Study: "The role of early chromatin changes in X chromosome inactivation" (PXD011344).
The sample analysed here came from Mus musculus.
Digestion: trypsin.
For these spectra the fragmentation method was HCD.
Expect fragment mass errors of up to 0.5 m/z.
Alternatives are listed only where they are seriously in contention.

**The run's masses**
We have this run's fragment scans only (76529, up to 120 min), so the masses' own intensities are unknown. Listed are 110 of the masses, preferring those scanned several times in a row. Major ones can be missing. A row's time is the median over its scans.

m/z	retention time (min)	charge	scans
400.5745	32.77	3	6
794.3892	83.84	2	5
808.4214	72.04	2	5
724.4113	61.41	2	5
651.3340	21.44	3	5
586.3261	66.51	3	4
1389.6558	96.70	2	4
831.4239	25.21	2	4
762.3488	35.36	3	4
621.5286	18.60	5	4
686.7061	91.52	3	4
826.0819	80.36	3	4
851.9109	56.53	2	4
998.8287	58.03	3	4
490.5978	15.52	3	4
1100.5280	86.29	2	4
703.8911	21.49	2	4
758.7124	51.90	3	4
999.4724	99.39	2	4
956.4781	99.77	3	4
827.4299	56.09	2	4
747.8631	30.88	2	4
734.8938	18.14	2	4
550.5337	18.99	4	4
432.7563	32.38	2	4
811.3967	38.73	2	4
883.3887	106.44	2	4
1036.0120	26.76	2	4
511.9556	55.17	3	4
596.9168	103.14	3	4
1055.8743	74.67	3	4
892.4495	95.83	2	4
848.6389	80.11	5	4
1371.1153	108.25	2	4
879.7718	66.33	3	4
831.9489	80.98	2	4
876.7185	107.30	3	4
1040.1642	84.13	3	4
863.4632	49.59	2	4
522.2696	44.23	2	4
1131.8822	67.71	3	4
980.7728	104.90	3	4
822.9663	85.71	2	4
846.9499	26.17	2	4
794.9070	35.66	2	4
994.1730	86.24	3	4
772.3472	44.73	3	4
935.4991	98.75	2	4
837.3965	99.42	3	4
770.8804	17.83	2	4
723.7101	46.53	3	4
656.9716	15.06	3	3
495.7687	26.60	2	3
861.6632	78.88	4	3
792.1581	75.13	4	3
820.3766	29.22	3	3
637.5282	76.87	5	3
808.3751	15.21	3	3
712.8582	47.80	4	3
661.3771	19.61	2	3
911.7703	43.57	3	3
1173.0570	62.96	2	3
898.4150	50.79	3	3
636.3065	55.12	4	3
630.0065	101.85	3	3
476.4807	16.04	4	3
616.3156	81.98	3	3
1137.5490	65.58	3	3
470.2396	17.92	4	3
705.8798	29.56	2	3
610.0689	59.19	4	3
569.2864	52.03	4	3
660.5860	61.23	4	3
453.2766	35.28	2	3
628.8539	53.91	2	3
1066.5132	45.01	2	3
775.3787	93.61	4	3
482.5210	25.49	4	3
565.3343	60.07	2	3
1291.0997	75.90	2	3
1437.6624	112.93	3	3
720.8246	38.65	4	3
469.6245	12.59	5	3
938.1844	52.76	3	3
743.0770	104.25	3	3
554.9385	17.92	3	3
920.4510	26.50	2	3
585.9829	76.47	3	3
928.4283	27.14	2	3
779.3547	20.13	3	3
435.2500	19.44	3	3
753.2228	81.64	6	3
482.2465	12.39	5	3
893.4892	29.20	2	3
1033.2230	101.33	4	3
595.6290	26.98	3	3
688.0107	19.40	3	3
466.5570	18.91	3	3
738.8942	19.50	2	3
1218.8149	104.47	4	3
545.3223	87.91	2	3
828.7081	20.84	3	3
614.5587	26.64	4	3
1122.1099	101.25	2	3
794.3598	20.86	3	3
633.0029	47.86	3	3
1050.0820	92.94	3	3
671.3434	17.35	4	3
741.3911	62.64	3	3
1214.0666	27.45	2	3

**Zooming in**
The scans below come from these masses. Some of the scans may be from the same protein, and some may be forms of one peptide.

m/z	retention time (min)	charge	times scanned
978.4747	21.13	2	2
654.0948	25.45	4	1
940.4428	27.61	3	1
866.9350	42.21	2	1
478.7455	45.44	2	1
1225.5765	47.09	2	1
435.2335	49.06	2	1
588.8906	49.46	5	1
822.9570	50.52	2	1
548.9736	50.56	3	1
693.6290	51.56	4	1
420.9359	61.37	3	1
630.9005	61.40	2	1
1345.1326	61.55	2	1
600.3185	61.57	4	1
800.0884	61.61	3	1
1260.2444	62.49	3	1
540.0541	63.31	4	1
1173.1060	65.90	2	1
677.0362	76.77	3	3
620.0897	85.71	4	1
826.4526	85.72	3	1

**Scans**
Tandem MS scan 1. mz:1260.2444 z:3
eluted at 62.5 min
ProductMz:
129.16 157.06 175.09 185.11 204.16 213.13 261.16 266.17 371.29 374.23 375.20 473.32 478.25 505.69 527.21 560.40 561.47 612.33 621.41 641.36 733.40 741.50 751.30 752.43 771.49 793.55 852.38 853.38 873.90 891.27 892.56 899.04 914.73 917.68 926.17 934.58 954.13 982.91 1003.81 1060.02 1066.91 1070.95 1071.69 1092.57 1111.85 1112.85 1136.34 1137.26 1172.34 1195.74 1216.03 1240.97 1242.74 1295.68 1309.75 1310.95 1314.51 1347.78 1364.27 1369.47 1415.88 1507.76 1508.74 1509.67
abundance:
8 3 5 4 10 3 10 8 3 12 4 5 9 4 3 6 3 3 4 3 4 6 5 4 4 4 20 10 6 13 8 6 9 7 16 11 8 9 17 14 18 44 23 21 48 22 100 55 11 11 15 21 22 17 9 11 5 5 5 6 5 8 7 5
Peptide: ALEAAASHTPMGSAPDPPAPDSAYCSSSSSSSSLSVLGGK isolated at M+1 99%
Source protein: GAS2-like protein 1 (Gas2l1, Q8JZP9)
Fragment ions: y1-H2O+ (129.16) | a2+ (157.06) | b2+ (185.11) | y2+ (204.16) | y3+ (261.16) | y4+ (374.23) | y4+ iso1 (375.20) | y5+ (473.32) | b6+ (527.21) | y6+ (560.40) | b8-H2O+ (733.40) | b8+ (751.30) | b9+ (852.38) | b9+ iso1 (853.38) | y10+ (934.58) | y21++ (1003.81) | y24++ (1136.34) | y13+ (1195.74) | b14+ (1295.68) | b16+ (1507.76) | b16+ iso1 (1508.74)

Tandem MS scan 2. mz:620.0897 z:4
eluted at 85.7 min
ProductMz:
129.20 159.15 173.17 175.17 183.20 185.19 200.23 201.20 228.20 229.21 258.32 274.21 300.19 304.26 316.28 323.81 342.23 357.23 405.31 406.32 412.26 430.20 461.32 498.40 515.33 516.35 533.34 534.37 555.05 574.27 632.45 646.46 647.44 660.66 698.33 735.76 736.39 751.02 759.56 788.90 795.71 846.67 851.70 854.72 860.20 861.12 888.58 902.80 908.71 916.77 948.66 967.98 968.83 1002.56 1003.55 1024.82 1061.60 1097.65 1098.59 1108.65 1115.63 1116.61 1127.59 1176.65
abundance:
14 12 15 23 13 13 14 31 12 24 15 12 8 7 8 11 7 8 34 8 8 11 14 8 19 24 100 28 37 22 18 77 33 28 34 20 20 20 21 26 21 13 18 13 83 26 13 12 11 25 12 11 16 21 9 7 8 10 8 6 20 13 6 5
Peptide: LDNSLDILKNHVLNELIQTER 99%
Source protein: Mcf.2 transforming sequence (Mcf2, Q8BLE2)
Fragment ions: y1+ (175.17) | a2+ (201.20) | b2+ (229.21) | y2+ (304.26) | y5++ (323.81) | y3+ (405.31) | y3+ iso1 (406.32) | b4-H2O+ (412.26) | b4+ (430.20) | y4-H2O+ or a5+ (515.33) | y4-NH3+ (516.35) | y4+ (533.34) | y4+ iso1 (534.37) | b10-H2O++ (555.05) | b11++ (632.45) | y5+ (646.46) | y5+ iso1 (647.44) | y6+ (759.56) | b14++ (795.71) | b15++ (860.20) | y7+ (888.58) | b16++ (916.77) | y16++ (967.98) | y8+ (1002.56) | y8+ iso1 (1003.55) | y17++ (1024.82) | y9-H2O+ (1097.65) | y9-H2O+ iso1 (1098.59) | b10-H2O+ (1108.65) | y9+ (1115.63) | y9+ iso1 (1116.61)

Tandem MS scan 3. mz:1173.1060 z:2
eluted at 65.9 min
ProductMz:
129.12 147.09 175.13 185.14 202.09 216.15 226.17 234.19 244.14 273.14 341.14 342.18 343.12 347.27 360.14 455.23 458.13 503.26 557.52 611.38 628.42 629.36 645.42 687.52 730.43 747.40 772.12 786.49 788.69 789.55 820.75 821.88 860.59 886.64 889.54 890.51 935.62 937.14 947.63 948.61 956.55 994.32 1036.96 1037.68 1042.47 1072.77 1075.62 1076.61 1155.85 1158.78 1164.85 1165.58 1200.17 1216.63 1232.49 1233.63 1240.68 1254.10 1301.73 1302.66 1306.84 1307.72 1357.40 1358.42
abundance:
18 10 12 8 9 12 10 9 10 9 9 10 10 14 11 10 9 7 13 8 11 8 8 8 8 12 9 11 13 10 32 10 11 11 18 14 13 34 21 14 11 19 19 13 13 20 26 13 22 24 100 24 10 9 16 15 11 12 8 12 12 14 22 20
Peptide: SNASLTNNQNLIQSLREDLSK 99%
Source protein: Nucleoprotein TPR (Tpr, F6ZDS4)
Fragment ions: y1-H2O+ (129.12) | y1+ (147.09) | b2-NH3+ (185.14) | b2+ (202.09) | y2-H2O+ (216.15) | y2+ (234.19) | b3+ (273.14) | b4-H2O+ (342.18) | b4-NH3+ (343.12) | y3+ (347.27) | b4+ (360.14) | b5-H2O+ (455.23) | y6-NH3+ (730.43) | y6+ (747.40) | y14-H2O++ (820.75) | y7+ (860.59) | y15++ (886.64) | y16++ (937.14) | y8+ (947.63) | y8+ iso1 (948.61) | y19++ (1072.77) | y9+ (1075.62) | y9+ iso1 (1076.61) | y11+ (1301.73)

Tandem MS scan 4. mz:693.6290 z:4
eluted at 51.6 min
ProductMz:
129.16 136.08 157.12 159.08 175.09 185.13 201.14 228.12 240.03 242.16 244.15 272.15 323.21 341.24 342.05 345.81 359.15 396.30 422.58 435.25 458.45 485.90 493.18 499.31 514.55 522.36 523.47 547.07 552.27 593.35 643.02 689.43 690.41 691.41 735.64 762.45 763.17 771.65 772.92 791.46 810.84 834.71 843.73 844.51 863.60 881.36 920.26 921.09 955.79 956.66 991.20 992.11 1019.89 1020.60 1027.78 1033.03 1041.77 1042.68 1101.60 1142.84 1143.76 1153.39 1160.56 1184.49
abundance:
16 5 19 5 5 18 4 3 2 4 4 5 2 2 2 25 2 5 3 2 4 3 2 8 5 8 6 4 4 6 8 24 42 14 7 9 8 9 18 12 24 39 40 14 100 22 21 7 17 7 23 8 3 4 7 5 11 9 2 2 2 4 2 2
Peptide: ALSPAAPRPSRGPSPGPELAATPASIFR 90%
Source protein: GAS2-like protein 1 (Gas2l1, Q8JZP9)
Fragment ions: a2+ or y1-H2O+ (157.12) | y1+ (175.09) | b2+ (185.13) | a3+ (244.15) | b3+ (272.15) | a4+ (341.24) | y6++ (345.81) | y7++ (396.30) | y3+ (435.25) | y4+ (522.36) | y5+ (593.35) | p-H2O++++ (689.43) | y6+ (690.41) | y6+ iso1 (691.41) | y7+ (791.46) | y17++ (834.71) | b18++ (863.60) | b19++ (920.26) | b20++ (955.79) | b21++ (991.20) | b22++ (1041.77)

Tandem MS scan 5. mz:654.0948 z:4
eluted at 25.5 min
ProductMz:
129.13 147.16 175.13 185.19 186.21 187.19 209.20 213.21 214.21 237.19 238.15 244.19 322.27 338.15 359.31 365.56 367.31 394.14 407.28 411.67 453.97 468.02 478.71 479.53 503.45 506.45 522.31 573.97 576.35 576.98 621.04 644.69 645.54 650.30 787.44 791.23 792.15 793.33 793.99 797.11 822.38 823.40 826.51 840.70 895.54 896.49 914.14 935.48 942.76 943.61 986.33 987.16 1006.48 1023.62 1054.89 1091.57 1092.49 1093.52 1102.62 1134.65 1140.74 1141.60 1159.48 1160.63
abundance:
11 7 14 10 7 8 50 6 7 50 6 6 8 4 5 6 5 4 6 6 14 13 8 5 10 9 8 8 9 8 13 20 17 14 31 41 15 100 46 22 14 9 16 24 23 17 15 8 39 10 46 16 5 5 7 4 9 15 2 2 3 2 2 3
Peptide: HVPTAHSGFVSTQISPRPQINPSR 99%
Source protein: USP6 N-terminal-like protein (Usp6nl, Q80XC3)
Fragment ions: y1+ (175.13) | a2+ (209.20) | b2+ (237.19) | y2-H2O+ (244.19) | b6++ (322.27) | y3+ (359.31) | b8++ (394.14) | a4+ (407.28) | b9++ (468.02) | b5+ (506.45) | y10++ (576.35) | b8+ (787.44) | y14++ (791.23) | y22+++ (793.33) | y23+++ (826.51) | y15++ (840.70) | y16++ (914.14) | y17++ (942.76) | y18++ (986.33) | y19++ (1054.89) | b11-H2O+ (1102.62) | y21++ (1140.74)

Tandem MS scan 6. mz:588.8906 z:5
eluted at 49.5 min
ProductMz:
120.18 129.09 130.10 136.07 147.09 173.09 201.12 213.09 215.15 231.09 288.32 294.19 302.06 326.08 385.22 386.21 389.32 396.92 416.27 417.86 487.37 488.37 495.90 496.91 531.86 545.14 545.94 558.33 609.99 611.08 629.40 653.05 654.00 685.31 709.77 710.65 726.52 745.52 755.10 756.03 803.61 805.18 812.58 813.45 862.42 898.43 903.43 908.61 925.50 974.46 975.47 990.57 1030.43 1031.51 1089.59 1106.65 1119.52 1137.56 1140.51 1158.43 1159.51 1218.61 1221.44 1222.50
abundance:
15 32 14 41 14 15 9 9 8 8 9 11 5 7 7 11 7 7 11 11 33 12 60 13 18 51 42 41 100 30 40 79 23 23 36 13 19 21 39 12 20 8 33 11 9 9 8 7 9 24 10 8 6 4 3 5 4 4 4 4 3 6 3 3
Peptide: VGHSIRQPDVEVDGFSELRWDDQQK 99%
Source protein: Poly [ADP-ribose] polymerase (Parp1, Q921K2)
Fragment ions: immonium F (120.18) | a2+ or y1-H2O+ (129.09) | y1+ (147.09) | b3+ (294.19) | y3-H2O+ (385.22) | y3-NH3+ (386.21) | b9++ (495.90) | b10++ or y8++ (545.14) | b11++ (609.99) | y10++ (653.05) | y11++ (726.52) | b14++ (745.52) | y12++ (755.10) | y13-H2O++ (803.61) | y13++ (812.58) | b18-H2O++ (974.46) | b9+ (990.57) | b10+ (1089.59) | b11+ (1218.61)

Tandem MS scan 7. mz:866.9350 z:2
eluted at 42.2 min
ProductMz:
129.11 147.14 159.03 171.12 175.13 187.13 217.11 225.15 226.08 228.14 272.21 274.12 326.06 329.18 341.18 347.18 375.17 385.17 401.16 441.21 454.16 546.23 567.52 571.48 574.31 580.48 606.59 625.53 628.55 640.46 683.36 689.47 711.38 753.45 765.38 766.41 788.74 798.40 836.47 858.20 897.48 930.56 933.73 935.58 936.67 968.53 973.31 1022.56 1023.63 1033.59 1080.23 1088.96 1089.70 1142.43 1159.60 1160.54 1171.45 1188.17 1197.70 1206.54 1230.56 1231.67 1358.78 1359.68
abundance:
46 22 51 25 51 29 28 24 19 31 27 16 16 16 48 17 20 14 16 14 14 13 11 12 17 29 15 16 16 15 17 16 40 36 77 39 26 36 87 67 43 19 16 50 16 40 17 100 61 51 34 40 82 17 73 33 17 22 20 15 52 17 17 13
Peptide: GVAFQAHSVAPGSFMAR 99%
Source protein: GAS2-like protein 1 (Gas2l1, Q8JZP9)
Fragment ions: a2+ (129.11) | y1+ (175.13) | b3+ (228.14) | a4+ (347.18) | b4+ (375.17) | a6+ (546.23) | y11-H2O++ (571.48) | b6+ (574.31) | y11++ (580.48) | a7+ (683.36) | b7+ (711.38) | y14++ (753.45) | y7+ (765.38) | y7+ iso1 (766.41) | b8+ (798.40) | y8+ (836.47) | p-H2O++ (858.20) | b9+ (897.48) | y9+ (935.58) | y9+ iso1 (936.67) | b10+ (968.53) | y10+ (1022.56) | y10+ iso1 (1023.63) | y11+ (1159.60) | y11+ iso1 (1160.54) | y12+ (1230.56) | y12+ iso1 (1231.67) | y13+ (1358.78) | y13+ iso1 (1359.68)

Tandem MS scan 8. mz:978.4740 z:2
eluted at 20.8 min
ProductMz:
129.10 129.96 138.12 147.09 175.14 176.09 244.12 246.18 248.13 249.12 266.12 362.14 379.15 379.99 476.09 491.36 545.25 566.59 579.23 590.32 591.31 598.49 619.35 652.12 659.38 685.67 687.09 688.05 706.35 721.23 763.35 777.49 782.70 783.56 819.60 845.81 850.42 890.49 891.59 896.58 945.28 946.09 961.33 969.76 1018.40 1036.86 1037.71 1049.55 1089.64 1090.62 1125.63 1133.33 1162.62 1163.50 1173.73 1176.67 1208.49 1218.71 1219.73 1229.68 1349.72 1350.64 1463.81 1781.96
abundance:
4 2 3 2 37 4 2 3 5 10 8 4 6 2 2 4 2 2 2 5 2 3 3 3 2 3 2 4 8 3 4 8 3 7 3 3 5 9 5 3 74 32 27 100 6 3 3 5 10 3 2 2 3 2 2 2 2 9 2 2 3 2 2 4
Peptide: QHLNNMEAQLASQSTQR 99%
Source protein: Nucleoprotein TPR (Tpr, F6ZDS4)
Fragment ions: y1+ (175.14) | b2-H2O+ (248.13) | b2-NH3+ (249.12) | b2+ (266.12) | b3-NH3+ (362.14) | b3+ (379.15) | b3+ iso1 (379.99) | b4-NH3+ (476.09) | y4+ (491.36) | y10++ (545.25) | a5+ (579.23) | b5-NH3+ (590.32) | b5-NH3+ iso1 (591.31) | y5+ (619.35) | y6+ (706.35) | b6-NH3+ (721.23) | y7+ (777.49) | b7-NH3+ (850.42) | y8+ (890.49) | y8+ iso1 (891.59) | p-H2O++ (969.76) | y9+ (1018.40) | b9-NH3+ (1049.55) | y10+ (1089.64) | y10+ iso1 (1090.62) | b10-NH3+ (1162.62) | b10-NH3+ iso1 (1163.50) | y11+ (1218.71) | y11+ iso1 (1219.73) | y12+ (1349.72) | y12+ iso1 (1350.64) | y13+ (1463.81) | b16+ (1781.96)

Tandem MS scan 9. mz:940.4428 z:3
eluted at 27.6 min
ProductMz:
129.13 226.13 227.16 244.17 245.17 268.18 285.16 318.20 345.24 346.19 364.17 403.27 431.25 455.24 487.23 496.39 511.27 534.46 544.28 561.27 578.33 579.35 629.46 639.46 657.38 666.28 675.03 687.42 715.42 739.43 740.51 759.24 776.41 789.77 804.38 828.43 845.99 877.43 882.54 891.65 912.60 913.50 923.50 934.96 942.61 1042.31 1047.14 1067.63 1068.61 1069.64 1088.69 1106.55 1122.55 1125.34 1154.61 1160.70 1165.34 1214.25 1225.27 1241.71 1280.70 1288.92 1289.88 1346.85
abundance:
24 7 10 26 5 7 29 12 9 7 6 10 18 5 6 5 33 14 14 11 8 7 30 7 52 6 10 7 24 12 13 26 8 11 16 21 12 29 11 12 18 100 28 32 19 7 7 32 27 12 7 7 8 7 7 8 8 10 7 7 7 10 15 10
Peptide: KNEEAAEEGFKDTESSPGSSPPSLTPK 90%
Source protein: Tyrosine-protein kinase ABL1 (Abl1, P00520)
Fragment ions: y1-H2O+ (129.13) | y2-NH3+ (227.16) | y2+ (244.17) | y3+ (345.24) | y11++ (534.46) | a5+ or b10-H2O++ (544.28) | b12++ (675.03) | y7+ (739.43) | b22+++ (759.24) | b14++ (789.77) | y9+ (913.50) | y11+ (1067.63) | y11+ iso1 (1068.61) | y12+ (1154.61) | y13+ (1241.71) | b25++ or y25++ (1288.92)

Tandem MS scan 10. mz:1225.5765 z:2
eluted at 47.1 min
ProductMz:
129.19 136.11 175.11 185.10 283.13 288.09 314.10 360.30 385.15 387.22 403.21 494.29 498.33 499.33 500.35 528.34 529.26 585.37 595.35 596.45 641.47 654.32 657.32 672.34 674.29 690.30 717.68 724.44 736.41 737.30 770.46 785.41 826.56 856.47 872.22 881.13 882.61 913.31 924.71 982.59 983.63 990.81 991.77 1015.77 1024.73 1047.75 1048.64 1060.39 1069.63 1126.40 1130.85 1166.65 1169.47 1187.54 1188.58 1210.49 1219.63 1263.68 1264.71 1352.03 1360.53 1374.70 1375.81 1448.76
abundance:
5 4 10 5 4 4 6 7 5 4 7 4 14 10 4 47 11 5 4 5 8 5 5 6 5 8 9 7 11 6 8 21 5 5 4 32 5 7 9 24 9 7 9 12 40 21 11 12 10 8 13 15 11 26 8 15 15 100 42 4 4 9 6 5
Peptide: TTEAPCSPGSQQPPSPDELPANVK 99%
Source protein: Isoform 1 of Protein scribble homolog (Scrib, Q80U72-1)
Fragment ions: y1-H2O+ (129.19) | a2+ (175.11) | b2-H2O+ (185.10) | b3-H2O+ (314.10) | y3+ (360.30) | b4-H2O+ (385.15) | b4+ (403.21) | y5+ (528.34) | y5+ iso1 (529.26) | b6-H2O+ (585.37) | y6+ (641.47) | b7-H2O+ (672.34) | b7+ (690.30) | y7+ (770.46) | y17++ (881.13) | b10-H2O+ (913.31) | y18++ (924.71) | y9+ (982.59) | y9+ iso1 (983.63) | y20-H2O++ (1015.77) | y20++ (1024.73) | y21++ (1060.39) | y10+ (1069.63) | y11+ (1166.65) | b12-H2O+ (1169.47) | b12+ (1187.54) | b12+ iso1 (1188.58) | y12+ (1263.68) | y12+ iso1 (1264.71) | y13-NH3+ (1374.70) | y13-NH3+ iso1 (1375.81)

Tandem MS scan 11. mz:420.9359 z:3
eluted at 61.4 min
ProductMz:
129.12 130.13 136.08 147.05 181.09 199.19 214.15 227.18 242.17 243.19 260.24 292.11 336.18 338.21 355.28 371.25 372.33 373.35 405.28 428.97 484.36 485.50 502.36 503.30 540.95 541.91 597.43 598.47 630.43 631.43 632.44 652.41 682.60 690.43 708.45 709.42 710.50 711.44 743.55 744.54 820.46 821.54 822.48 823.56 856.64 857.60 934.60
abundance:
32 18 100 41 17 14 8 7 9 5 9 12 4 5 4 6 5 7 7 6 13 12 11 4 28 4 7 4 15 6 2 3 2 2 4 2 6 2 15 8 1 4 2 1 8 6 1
Peptide: YQLLLKELLK 99%
Source protein: Mcf.2 transforming sequence (Mcf2, Q8BLE2)
Fragment ions: y1-H2O+ (129.12) | immonium Y (136.08) | y1+ (147.05) | y2-H2O+ (242.17) | y2+ (260.24) | b2+ (292.11) | y3-H2O+ (355.28) | b6-H2O++ (371.25) | y3+ (373.35) | b3+ (405.28) | y7++ (428.97) | y4-H2O+ (484.36) | y4+ (502.36) | y4+ iso1 (503.30) | y5+ (630.43) | b5+ (631.43) | b5+ iso1 (632.44) | y6+ (743.55) | y6+ iso1 (744.54) | y7+ (856.64)

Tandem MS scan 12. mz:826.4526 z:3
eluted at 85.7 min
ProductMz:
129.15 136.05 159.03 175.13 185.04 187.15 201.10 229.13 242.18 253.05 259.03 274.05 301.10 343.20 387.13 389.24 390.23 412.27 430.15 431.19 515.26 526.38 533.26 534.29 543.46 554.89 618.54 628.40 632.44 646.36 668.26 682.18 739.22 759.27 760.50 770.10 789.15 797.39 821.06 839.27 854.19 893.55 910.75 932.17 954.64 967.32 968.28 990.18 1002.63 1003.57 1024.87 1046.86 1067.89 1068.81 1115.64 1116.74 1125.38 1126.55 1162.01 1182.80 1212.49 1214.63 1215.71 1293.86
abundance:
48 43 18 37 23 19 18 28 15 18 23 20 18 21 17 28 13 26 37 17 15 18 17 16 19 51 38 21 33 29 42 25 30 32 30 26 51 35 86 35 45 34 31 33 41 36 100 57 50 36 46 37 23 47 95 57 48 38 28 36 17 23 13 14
The same neutral mass as scan 2, at another charge and at about the same time. The peaks in common include that scan's y1+, y4+, y5+, y6+, y8+, y9+, y16++ and y17++.
Peptide: LDNSLDILKNHVLNELIQTER 99%
Source protein: Mcf.2 transforming sequence (Mcf2, Q8BLE2)
Fragment ions: y1+ (175.13) | a2+ (201.10) | b2+ (229.13) | b3+ (343.20) | y3-H2O+ (387.13) | b4-H2O+ (412.27) | b4+ (430.15) | y4-H2O+ or a5+ (515.26) | y4+ (533.26) | b5+ (543.46) | y5-H2O+ (628.40) | b11++ (632.44) | y5+ (646.36) | b12++ (682.18) | y6+ (759.27) | y13++ (797.39) | y14++ (854.19) | y15++ (910.75) | y16++ (968.28) | y8+ (1002.63) | y8+ iso1 (1003.57) | y17++ (1024.87) | y9+ (1115.64) | y9+ iso1 (1116.74) | y19++ (1125.38) | y20++ (1182.80) | y10+ (1214.63) | y10+ iso1 (1215.71)

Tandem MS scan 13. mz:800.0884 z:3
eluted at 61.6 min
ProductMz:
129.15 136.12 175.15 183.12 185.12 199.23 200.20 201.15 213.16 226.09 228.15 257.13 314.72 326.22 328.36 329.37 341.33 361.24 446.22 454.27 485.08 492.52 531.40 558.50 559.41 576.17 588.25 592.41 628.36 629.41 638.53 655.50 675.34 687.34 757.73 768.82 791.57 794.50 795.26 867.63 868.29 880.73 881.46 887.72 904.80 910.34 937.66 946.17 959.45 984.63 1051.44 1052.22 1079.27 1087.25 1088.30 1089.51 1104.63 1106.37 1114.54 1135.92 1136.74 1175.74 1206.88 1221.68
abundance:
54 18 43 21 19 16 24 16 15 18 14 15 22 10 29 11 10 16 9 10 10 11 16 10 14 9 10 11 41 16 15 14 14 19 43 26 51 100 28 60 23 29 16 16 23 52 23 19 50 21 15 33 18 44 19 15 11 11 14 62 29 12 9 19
Peptide: KPANDITSQLEINFGDLGRPGR 90%
Source protein: SERPINE1 mRNA-binding protein 1 (Serbp1, Q9CY58)
Fragment ions: y1+ (175.15) | b2+ (226.09) | y6++ (328.36) | y6+ (655.50) | y21+++ (757.73) | p-H2O+++ (794.50) | y16++ (880.73) | y19++ or b10-NH3+ (1051.44) | y20++ (1087.25) | y21++ (1135.92)

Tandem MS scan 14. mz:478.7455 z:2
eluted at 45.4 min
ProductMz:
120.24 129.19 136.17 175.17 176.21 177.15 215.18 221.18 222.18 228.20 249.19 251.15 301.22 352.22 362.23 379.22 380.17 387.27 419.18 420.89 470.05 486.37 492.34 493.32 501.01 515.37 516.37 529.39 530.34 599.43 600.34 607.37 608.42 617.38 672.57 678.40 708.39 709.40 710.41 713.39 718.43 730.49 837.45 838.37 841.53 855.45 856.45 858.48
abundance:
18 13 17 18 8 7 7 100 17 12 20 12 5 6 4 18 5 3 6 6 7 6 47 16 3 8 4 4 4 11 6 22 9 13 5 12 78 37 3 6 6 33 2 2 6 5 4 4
Peptide: TFTDIGFR 99%
Source protein: Mcf.2 transforming sequence (Mcf2, Q8BLE2)
Fragment ions: immonium F (120.24) | y1+ (175.17) | a2+ (221.18) | b2+ (249.19) | y3-NH3+ (362.23) | y3+ (379.22) | y3+ iso1 (380.17) | y4+ (492.34) | y4+ iso1 (493.32) | y5+ (607.37) | y5+ iso1 (608.42) | b6-H2O+ (617.38) | y6+ (708.39) | y6+ iso1 (709.40) | y7-H2O+ (837.45) | y7+ (855.45) | y7+ iso1 (856.45)

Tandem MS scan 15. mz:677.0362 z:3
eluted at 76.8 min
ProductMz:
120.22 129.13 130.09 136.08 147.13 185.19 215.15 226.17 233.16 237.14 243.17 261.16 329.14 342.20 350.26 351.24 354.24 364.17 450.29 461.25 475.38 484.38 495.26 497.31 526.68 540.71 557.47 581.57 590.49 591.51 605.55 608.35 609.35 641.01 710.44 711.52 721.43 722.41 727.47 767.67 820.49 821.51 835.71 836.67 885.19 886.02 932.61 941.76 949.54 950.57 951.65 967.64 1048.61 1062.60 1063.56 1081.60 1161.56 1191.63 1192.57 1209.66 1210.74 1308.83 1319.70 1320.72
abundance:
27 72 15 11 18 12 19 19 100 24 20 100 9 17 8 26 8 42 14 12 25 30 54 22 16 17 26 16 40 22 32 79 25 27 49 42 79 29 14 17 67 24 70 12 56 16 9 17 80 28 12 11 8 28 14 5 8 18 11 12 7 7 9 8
Peptide: FLVHNVKELEVLLMCNK 99%
Source protein: Large ribosomal subunit protein eL32 (Rpl32, P62911)
Fragment ions: y1-H2O+ (129.13) | y1+ (147.13) | a2+ (233.16) | b2-H2O+ or y2-H2O+ (243.17) | y2+ or b2+ (261.16) | b3-H2O+ (342.20) | y3+ (364.17) | y8++ or b8-H2O++ (475.38) | b8++ (484.38) | y4+ (495.26) | b4+ (497.31) | b9++ (540.71) | y14+++ (557.47) | y15+++ or b15+++ (590.49) | b10++ (605.55) | y5+ (608.35) | y5+ iso1 (609.35) | b6+ (710.44) | y6+ (721.43) | y6+ iso1 (722.41) | y7+ (820.49) | y14++ (835.71) | y15++ or b15++ (885.19) | y16++ (941.76) | y8+ (949.54) | y8+ iso1 (950.57) | b8+ (967.64) | y9+ (1062.60) | y9+ iso1 (1063.56) | y10+ (1191.63) | y10+ iso1 (1192.57) | b10+ (1209.66) | b10+ iso1 (1210.74) | b11+ (1308.83) | y11+ (1319.70) | y11+ iso1 (1320.72)

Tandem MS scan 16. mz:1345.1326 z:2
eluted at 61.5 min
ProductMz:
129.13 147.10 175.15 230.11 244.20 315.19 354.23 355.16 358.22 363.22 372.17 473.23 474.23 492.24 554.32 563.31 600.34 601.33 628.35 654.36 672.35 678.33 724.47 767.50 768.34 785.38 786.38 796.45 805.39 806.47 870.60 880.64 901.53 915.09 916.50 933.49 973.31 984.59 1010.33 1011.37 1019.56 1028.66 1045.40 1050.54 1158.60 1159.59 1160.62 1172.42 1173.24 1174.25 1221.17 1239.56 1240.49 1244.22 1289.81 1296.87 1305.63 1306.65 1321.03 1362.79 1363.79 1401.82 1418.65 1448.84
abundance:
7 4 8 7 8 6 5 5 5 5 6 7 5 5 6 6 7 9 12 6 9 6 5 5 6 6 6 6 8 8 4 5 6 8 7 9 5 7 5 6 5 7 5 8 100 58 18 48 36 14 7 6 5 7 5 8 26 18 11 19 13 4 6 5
Peptide: TQQDQALDQDQLFPQQQNAELCK 99%
Source protein: Mcf.2 transforming sequence (Mcf2, Q8BLE2)
Fragment ions: y1-H2O+ (129.13) | y1+ (147.10) | b2+ (230.11) | b3+ (358.22) | y3+ (363.22) | b4+ (473.23) | y4+ (492.24) | y5+ (563.31) | b5+ (601.33) | b6-H2O+ (654.36) | b6+ (672.35) | b7-H2O+ (767.50) | b7-NH3+ (768.34) | b7+ (785.38) | y7+ (805.39) | y8-NH3+ (916.50) | y8+ (933.49) | b9-NH3+ (1011.37) | y10+ (1158.60) | y10+ iso1 (1159.59) | y11+ (1305.63) | y11+ iso1 (1306.65) | y12-NH3+ (1401.82)

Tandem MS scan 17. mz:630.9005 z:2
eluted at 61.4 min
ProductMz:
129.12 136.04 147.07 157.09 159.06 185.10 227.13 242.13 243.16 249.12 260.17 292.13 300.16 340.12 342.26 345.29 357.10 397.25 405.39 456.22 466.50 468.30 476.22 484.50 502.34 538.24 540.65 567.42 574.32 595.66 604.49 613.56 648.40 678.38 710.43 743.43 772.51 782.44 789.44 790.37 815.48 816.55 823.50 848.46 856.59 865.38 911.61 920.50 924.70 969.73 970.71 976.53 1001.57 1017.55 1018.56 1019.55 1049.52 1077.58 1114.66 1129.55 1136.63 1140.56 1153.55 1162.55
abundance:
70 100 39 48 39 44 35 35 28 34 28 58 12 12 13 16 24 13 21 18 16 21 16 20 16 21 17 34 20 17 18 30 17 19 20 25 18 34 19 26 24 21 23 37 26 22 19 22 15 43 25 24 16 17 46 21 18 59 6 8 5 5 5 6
Same neutral mass as scan 11, in a different charge state and at about the same time. The peaks in common include that scan's b2+, y1+, y2+, y4+, y6+ and y7+.
Peptide: YQLLLKELLK 99%
Source protein: Mcf.2 transforming sequence (Mcf2, Q8BLE2)
Fragment ions: y1-H2O+ (129.12) | y1+ (147.07) | y2-H2O+ (242.13) | y2+ (260.17) | b2+ (292.13) | y4+ (502.34) | y6+ (743.43) | y7+ (856.59) | y8+ (969.73) | y8+ iso1 (970.71) | b8+ (1001.57) | b9+ (1114.66)

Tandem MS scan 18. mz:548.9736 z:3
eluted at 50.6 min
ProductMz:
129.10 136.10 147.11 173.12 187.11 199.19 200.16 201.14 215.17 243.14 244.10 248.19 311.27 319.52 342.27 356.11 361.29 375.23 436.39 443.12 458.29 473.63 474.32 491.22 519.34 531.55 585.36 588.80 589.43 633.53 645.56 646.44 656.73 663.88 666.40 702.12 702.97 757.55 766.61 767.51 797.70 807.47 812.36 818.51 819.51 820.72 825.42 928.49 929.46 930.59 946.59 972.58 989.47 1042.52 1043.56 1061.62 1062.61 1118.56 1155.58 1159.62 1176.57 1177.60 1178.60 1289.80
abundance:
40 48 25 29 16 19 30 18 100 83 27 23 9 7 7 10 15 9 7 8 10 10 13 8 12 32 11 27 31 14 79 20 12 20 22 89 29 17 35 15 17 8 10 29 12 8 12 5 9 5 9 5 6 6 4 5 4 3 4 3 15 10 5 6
Peptide: LEILDDKSQELLTK 99%
Source protein: Mcf.2 transforming sequence (Mcf2, Q8BLE2)
Fragment ions: y1-H2O+ (129.10) | y1+ (147.11) | a2+ (215.17) | b2+ (243.14) | y2+ (248.19) | b3+ (356.11) | y3+ (361.29) | y8++ (473.63) | y4+ (474.32) | y9++ (531.55) | y5-H2O+ (585.36) | y10++ (588.80) | y11++ (645.56) | y12++ (702.12) | y13-H2O++ (757.55) | y13++ (766.61) | y7+ (818.51) | y7+ iso1 (819.51) | y8-H2O+ (928.49) | y8+ (946.59) | b9+ (1042.52) | y9+ (1061.62) | y9+ iso1 (1062.61) | y10-NH3+ (1159.62) | y10+ (1176.57) | y10+ iso1 (1177.60) | y11+ (1289.80)

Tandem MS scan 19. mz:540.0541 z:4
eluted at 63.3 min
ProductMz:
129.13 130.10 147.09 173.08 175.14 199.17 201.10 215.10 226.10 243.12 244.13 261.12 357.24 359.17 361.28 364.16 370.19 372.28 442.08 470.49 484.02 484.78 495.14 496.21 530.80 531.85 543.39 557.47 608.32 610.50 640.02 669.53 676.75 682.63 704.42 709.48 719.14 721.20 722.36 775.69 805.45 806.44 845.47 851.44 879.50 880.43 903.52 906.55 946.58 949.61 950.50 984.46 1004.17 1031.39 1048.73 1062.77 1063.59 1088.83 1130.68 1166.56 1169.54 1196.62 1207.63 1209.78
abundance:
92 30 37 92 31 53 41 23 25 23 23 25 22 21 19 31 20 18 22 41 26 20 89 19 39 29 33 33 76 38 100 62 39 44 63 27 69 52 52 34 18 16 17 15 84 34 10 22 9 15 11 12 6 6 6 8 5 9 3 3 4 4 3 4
Against scan 15, the neutral mass is about 128.10 Da heavier. Recurring here: that scan's y1+, y3+, y4+, y5+, y6+ and y14+++. Moved by the same mass, divided by the ion's charge: scan 15's b10++ to 669.53 (b11++ here).
Peptide: KFLVHNVKELEVLLMCNK 99%
Source protein: Large ribosomal subunit protein eL32 (Rpl32, P62911)
Fragment ions: y1-H2O+ (129.13) | y1+ (147.09) | y2-H2O+ (243.12) | y2+ (261.12) | a3+ or y6++ (361.28) | y3+ (364.16) | b6++ (370.19) | b3-NH3+ (372.28) | b8++ (484.02) | y4+ (495.14) | y4+ iso1 (496.21) | y14+++ (557.47) | y5+ (608.32) | b11++ (669.53) | b12++ (719.14) | y6+ (721.20) | b6-NH3+ (722.36) | b13++ (775.69)

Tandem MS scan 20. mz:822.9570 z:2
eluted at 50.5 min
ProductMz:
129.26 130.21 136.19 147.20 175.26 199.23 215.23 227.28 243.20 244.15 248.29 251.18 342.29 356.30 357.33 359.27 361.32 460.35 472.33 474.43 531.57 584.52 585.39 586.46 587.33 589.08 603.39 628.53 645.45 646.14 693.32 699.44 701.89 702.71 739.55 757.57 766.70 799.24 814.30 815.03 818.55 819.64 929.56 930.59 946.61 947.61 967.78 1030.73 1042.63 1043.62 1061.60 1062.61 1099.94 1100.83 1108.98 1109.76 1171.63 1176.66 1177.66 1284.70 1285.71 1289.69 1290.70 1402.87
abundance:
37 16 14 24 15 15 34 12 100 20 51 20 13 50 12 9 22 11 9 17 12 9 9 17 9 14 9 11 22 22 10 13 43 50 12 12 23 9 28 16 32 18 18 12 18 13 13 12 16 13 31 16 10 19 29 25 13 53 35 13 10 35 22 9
The same neutral mass as scan 18, in a different charge state and at about the same time. Recurring here: scan 18's y9+, y9++, y10+, y10++, y11+, y11++, y12++ and y13++.
Peptide: LEILDDKSQELLTK 99%
Source protein: Mcf.2 transforming sequence (Mcf2, Q8BLE2)
Fragment ions: y1-H2O+ (129.26) | y1+ (147.20) | a2+ (215.23) | b2+ (243.20) | y2+ (248.29) | b3+ (356.30) | b3+ iso1 (357.33) | y3+ (361.32) | y4+ (474.43) | y9++ (531.57) | b5+ (584.52) | y5-H2O+ (585.39) | y5-NH3+ or b10++ (586.46) | y10++ (589.08) | y5+ (603.39) | y11++ (645.45) | b6+ (699.44) | y12++ (701.89) | y13++ (766.70) | p-H2O++ (814.30) | y7+ (818.55) | y7+ iso1 (819.64) | y8-NH3+ (929.56) | y8-NH3+ iso1 (930.59) | y8+ (946.61) | y8+ iso1 (947.61) | b9+ (1042.63) | y9+ (1061.60) | y9+ iso1 (1062.61) | b10+ (1171.63) | y10+ (1176.66) | y10+ iso1 (1177.66) | b11+ (1284.70) | b11+ iso1 (1285.71) | y11+ (1289.69) | y11+ iso1 (1290.70) | y12+ (1402.87)

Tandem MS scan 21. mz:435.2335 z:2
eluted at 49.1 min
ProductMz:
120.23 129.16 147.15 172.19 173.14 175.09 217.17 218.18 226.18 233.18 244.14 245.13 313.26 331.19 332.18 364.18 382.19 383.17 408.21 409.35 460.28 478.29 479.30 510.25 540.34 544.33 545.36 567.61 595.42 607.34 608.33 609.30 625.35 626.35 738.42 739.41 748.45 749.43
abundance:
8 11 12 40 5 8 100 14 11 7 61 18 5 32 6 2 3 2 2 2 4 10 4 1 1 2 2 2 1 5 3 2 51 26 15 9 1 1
Peptide: MIFFSPK 99%
Source protein: Mcf.2 transforming sequence (Mcf2, Q8BLE2)
Fragment ions: immonium F (120.23) | y1-H2O+ (129.16) | y1+ (147.15) | a2+ (217.17) | y2-H2O+ (226.18) | y2+ (244.14) | b2+ (245.13) | y3+ (331.19) | a3+ (364.18) | y4-H2O+ (460.28) | y4+ (478.29) | y4+ iso1 (479.30) | y5-H2O+ (607.34) | y5+ (625.35) | b5+ (626.35) | y6+ (738.42) | y6+ iso1 (739.41)

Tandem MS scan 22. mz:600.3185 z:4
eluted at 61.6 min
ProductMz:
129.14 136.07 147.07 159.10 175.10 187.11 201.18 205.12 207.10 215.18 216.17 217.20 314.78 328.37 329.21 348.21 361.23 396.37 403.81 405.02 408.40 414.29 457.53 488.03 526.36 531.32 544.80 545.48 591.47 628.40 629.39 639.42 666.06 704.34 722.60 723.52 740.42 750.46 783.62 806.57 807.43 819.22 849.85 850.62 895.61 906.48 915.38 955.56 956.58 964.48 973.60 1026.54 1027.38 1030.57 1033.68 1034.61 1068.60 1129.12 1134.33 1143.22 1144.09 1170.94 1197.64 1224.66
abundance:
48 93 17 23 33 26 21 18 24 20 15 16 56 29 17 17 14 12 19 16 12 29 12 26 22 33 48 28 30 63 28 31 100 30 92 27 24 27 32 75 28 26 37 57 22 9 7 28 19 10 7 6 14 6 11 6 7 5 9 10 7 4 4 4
Peptide: KPANDITSQLEINFGDLGRPGR 99%
Source protein: SERPINE1 mRNA-binding protein 1 (Serbp1, Q9CY58)
Fragment ions: y1+ (175.10) | y2-NH3+ (215.18) | y6++ (328.37) | b8++ or y8++ (414.29) | y9++ (488.03) | b5+ (526.36) | y10++ (544.80) | b6+ (639.42) | y12++ (666.06) | y13++ (722.60) | b7+ (740.42) | b9+ (955.56) | b9+ iso1 (956.58) | b19-H2O++ (1026.54) | b10+ (1068.60) | b11+ (1197.64)

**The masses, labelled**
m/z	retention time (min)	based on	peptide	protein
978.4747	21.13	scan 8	QHLNNMEAQLASQSTQR	Tpr
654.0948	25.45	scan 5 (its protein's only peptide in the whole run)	HVPTAHSGFVSTQISPRPQINPSR	Usp6nl (rests on one peptide)
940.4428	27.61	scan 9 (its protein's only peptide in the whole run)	KNEEAAEEGFKDTESSPGSSPPSLTPK	Abl1 (rests on one peptide)
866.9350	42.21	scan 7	GVAFQAHSVAPGSFMAR	Gas2l1
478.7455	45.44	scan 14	TFTDIGFR	Mcf2
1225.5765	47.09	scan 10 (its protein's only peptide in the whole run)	TTEAPCSPGSQQPPSPDELPANVK	Scrib (rests on one peptide)
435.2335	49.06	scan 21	MIFFSPK	Mcf2
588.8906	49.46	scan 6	VGHSIRQPDVEVDGFSELRWDDQQK	Parp1
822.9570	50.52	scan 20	LEILDDKSQELLTK	Mcf2
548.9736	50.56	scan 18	LEILDDKSQELLTK	Mcf2
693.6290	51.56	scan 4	ALSPAAPRPSRGPSPGPELAATPASIFR	Gas2l1
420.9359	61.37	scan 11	YQLLLKELLK	Mcf2
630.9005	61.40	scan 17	YQLLLKELLK	Mcf2
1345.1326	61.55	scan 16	TQQDQALDQDQLFPQQQNAELCK	Mcf2
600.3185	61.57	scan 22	KPANDITSQLEINFGDLGRPGR	Serbp1
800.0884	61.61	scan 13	KPANDITSQLEINFGDLGRPGR	Serbp1
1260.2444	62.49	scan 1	ALEAAASHTPMGSAPDPPAPDSAYCSSSSSSSSLSVLGGK isolated at M+1	Gas2l1
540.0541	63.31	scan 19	KFLVHNVKELEVLLMCNK	Rpl32
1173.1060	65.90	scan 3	SNASLTNNQNLIQSLREDLSK	Tpr
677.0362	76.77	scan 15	FLVHNVKELEVLLMCNK	Rpl32
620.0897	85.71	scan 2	LDNSLDILKNHVLNELIQTER	Mcf2
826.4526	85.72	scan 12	LDNSLDILKNHVLNELIQTER	Mcf2

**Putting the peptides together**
- Scans 1, 4 and 7: 3 peptides of GAS2-like protein 1 (Gas2l1, Q8JZP9). These scans cover residues 84-100, 480-507 and 534-573 of its 678 residues.
- Scans 2, 11, 12, 14, 16, 17, 18, 20 and 21: 6 peptides of Mcf.2 transforming sequence (Mcf2, Q8BLE2). These scans cover residues 142-149, 364-377, 550-556, 590-610, 740-749 and 921-943 of its 1031 residues.
- Scans 3 and 8: 2 peptides of Nucleoprotein TPR (Tpr, F6ZDS4). These scans cover residues 980-996 and 1459-1479 of its 2431 residues.
- Scans 15 and 19: 2 peptides of Large ribosomal subunit protein eL32 (Rpl32, P62911). These scans cover residues 76-93 of its 135 residues.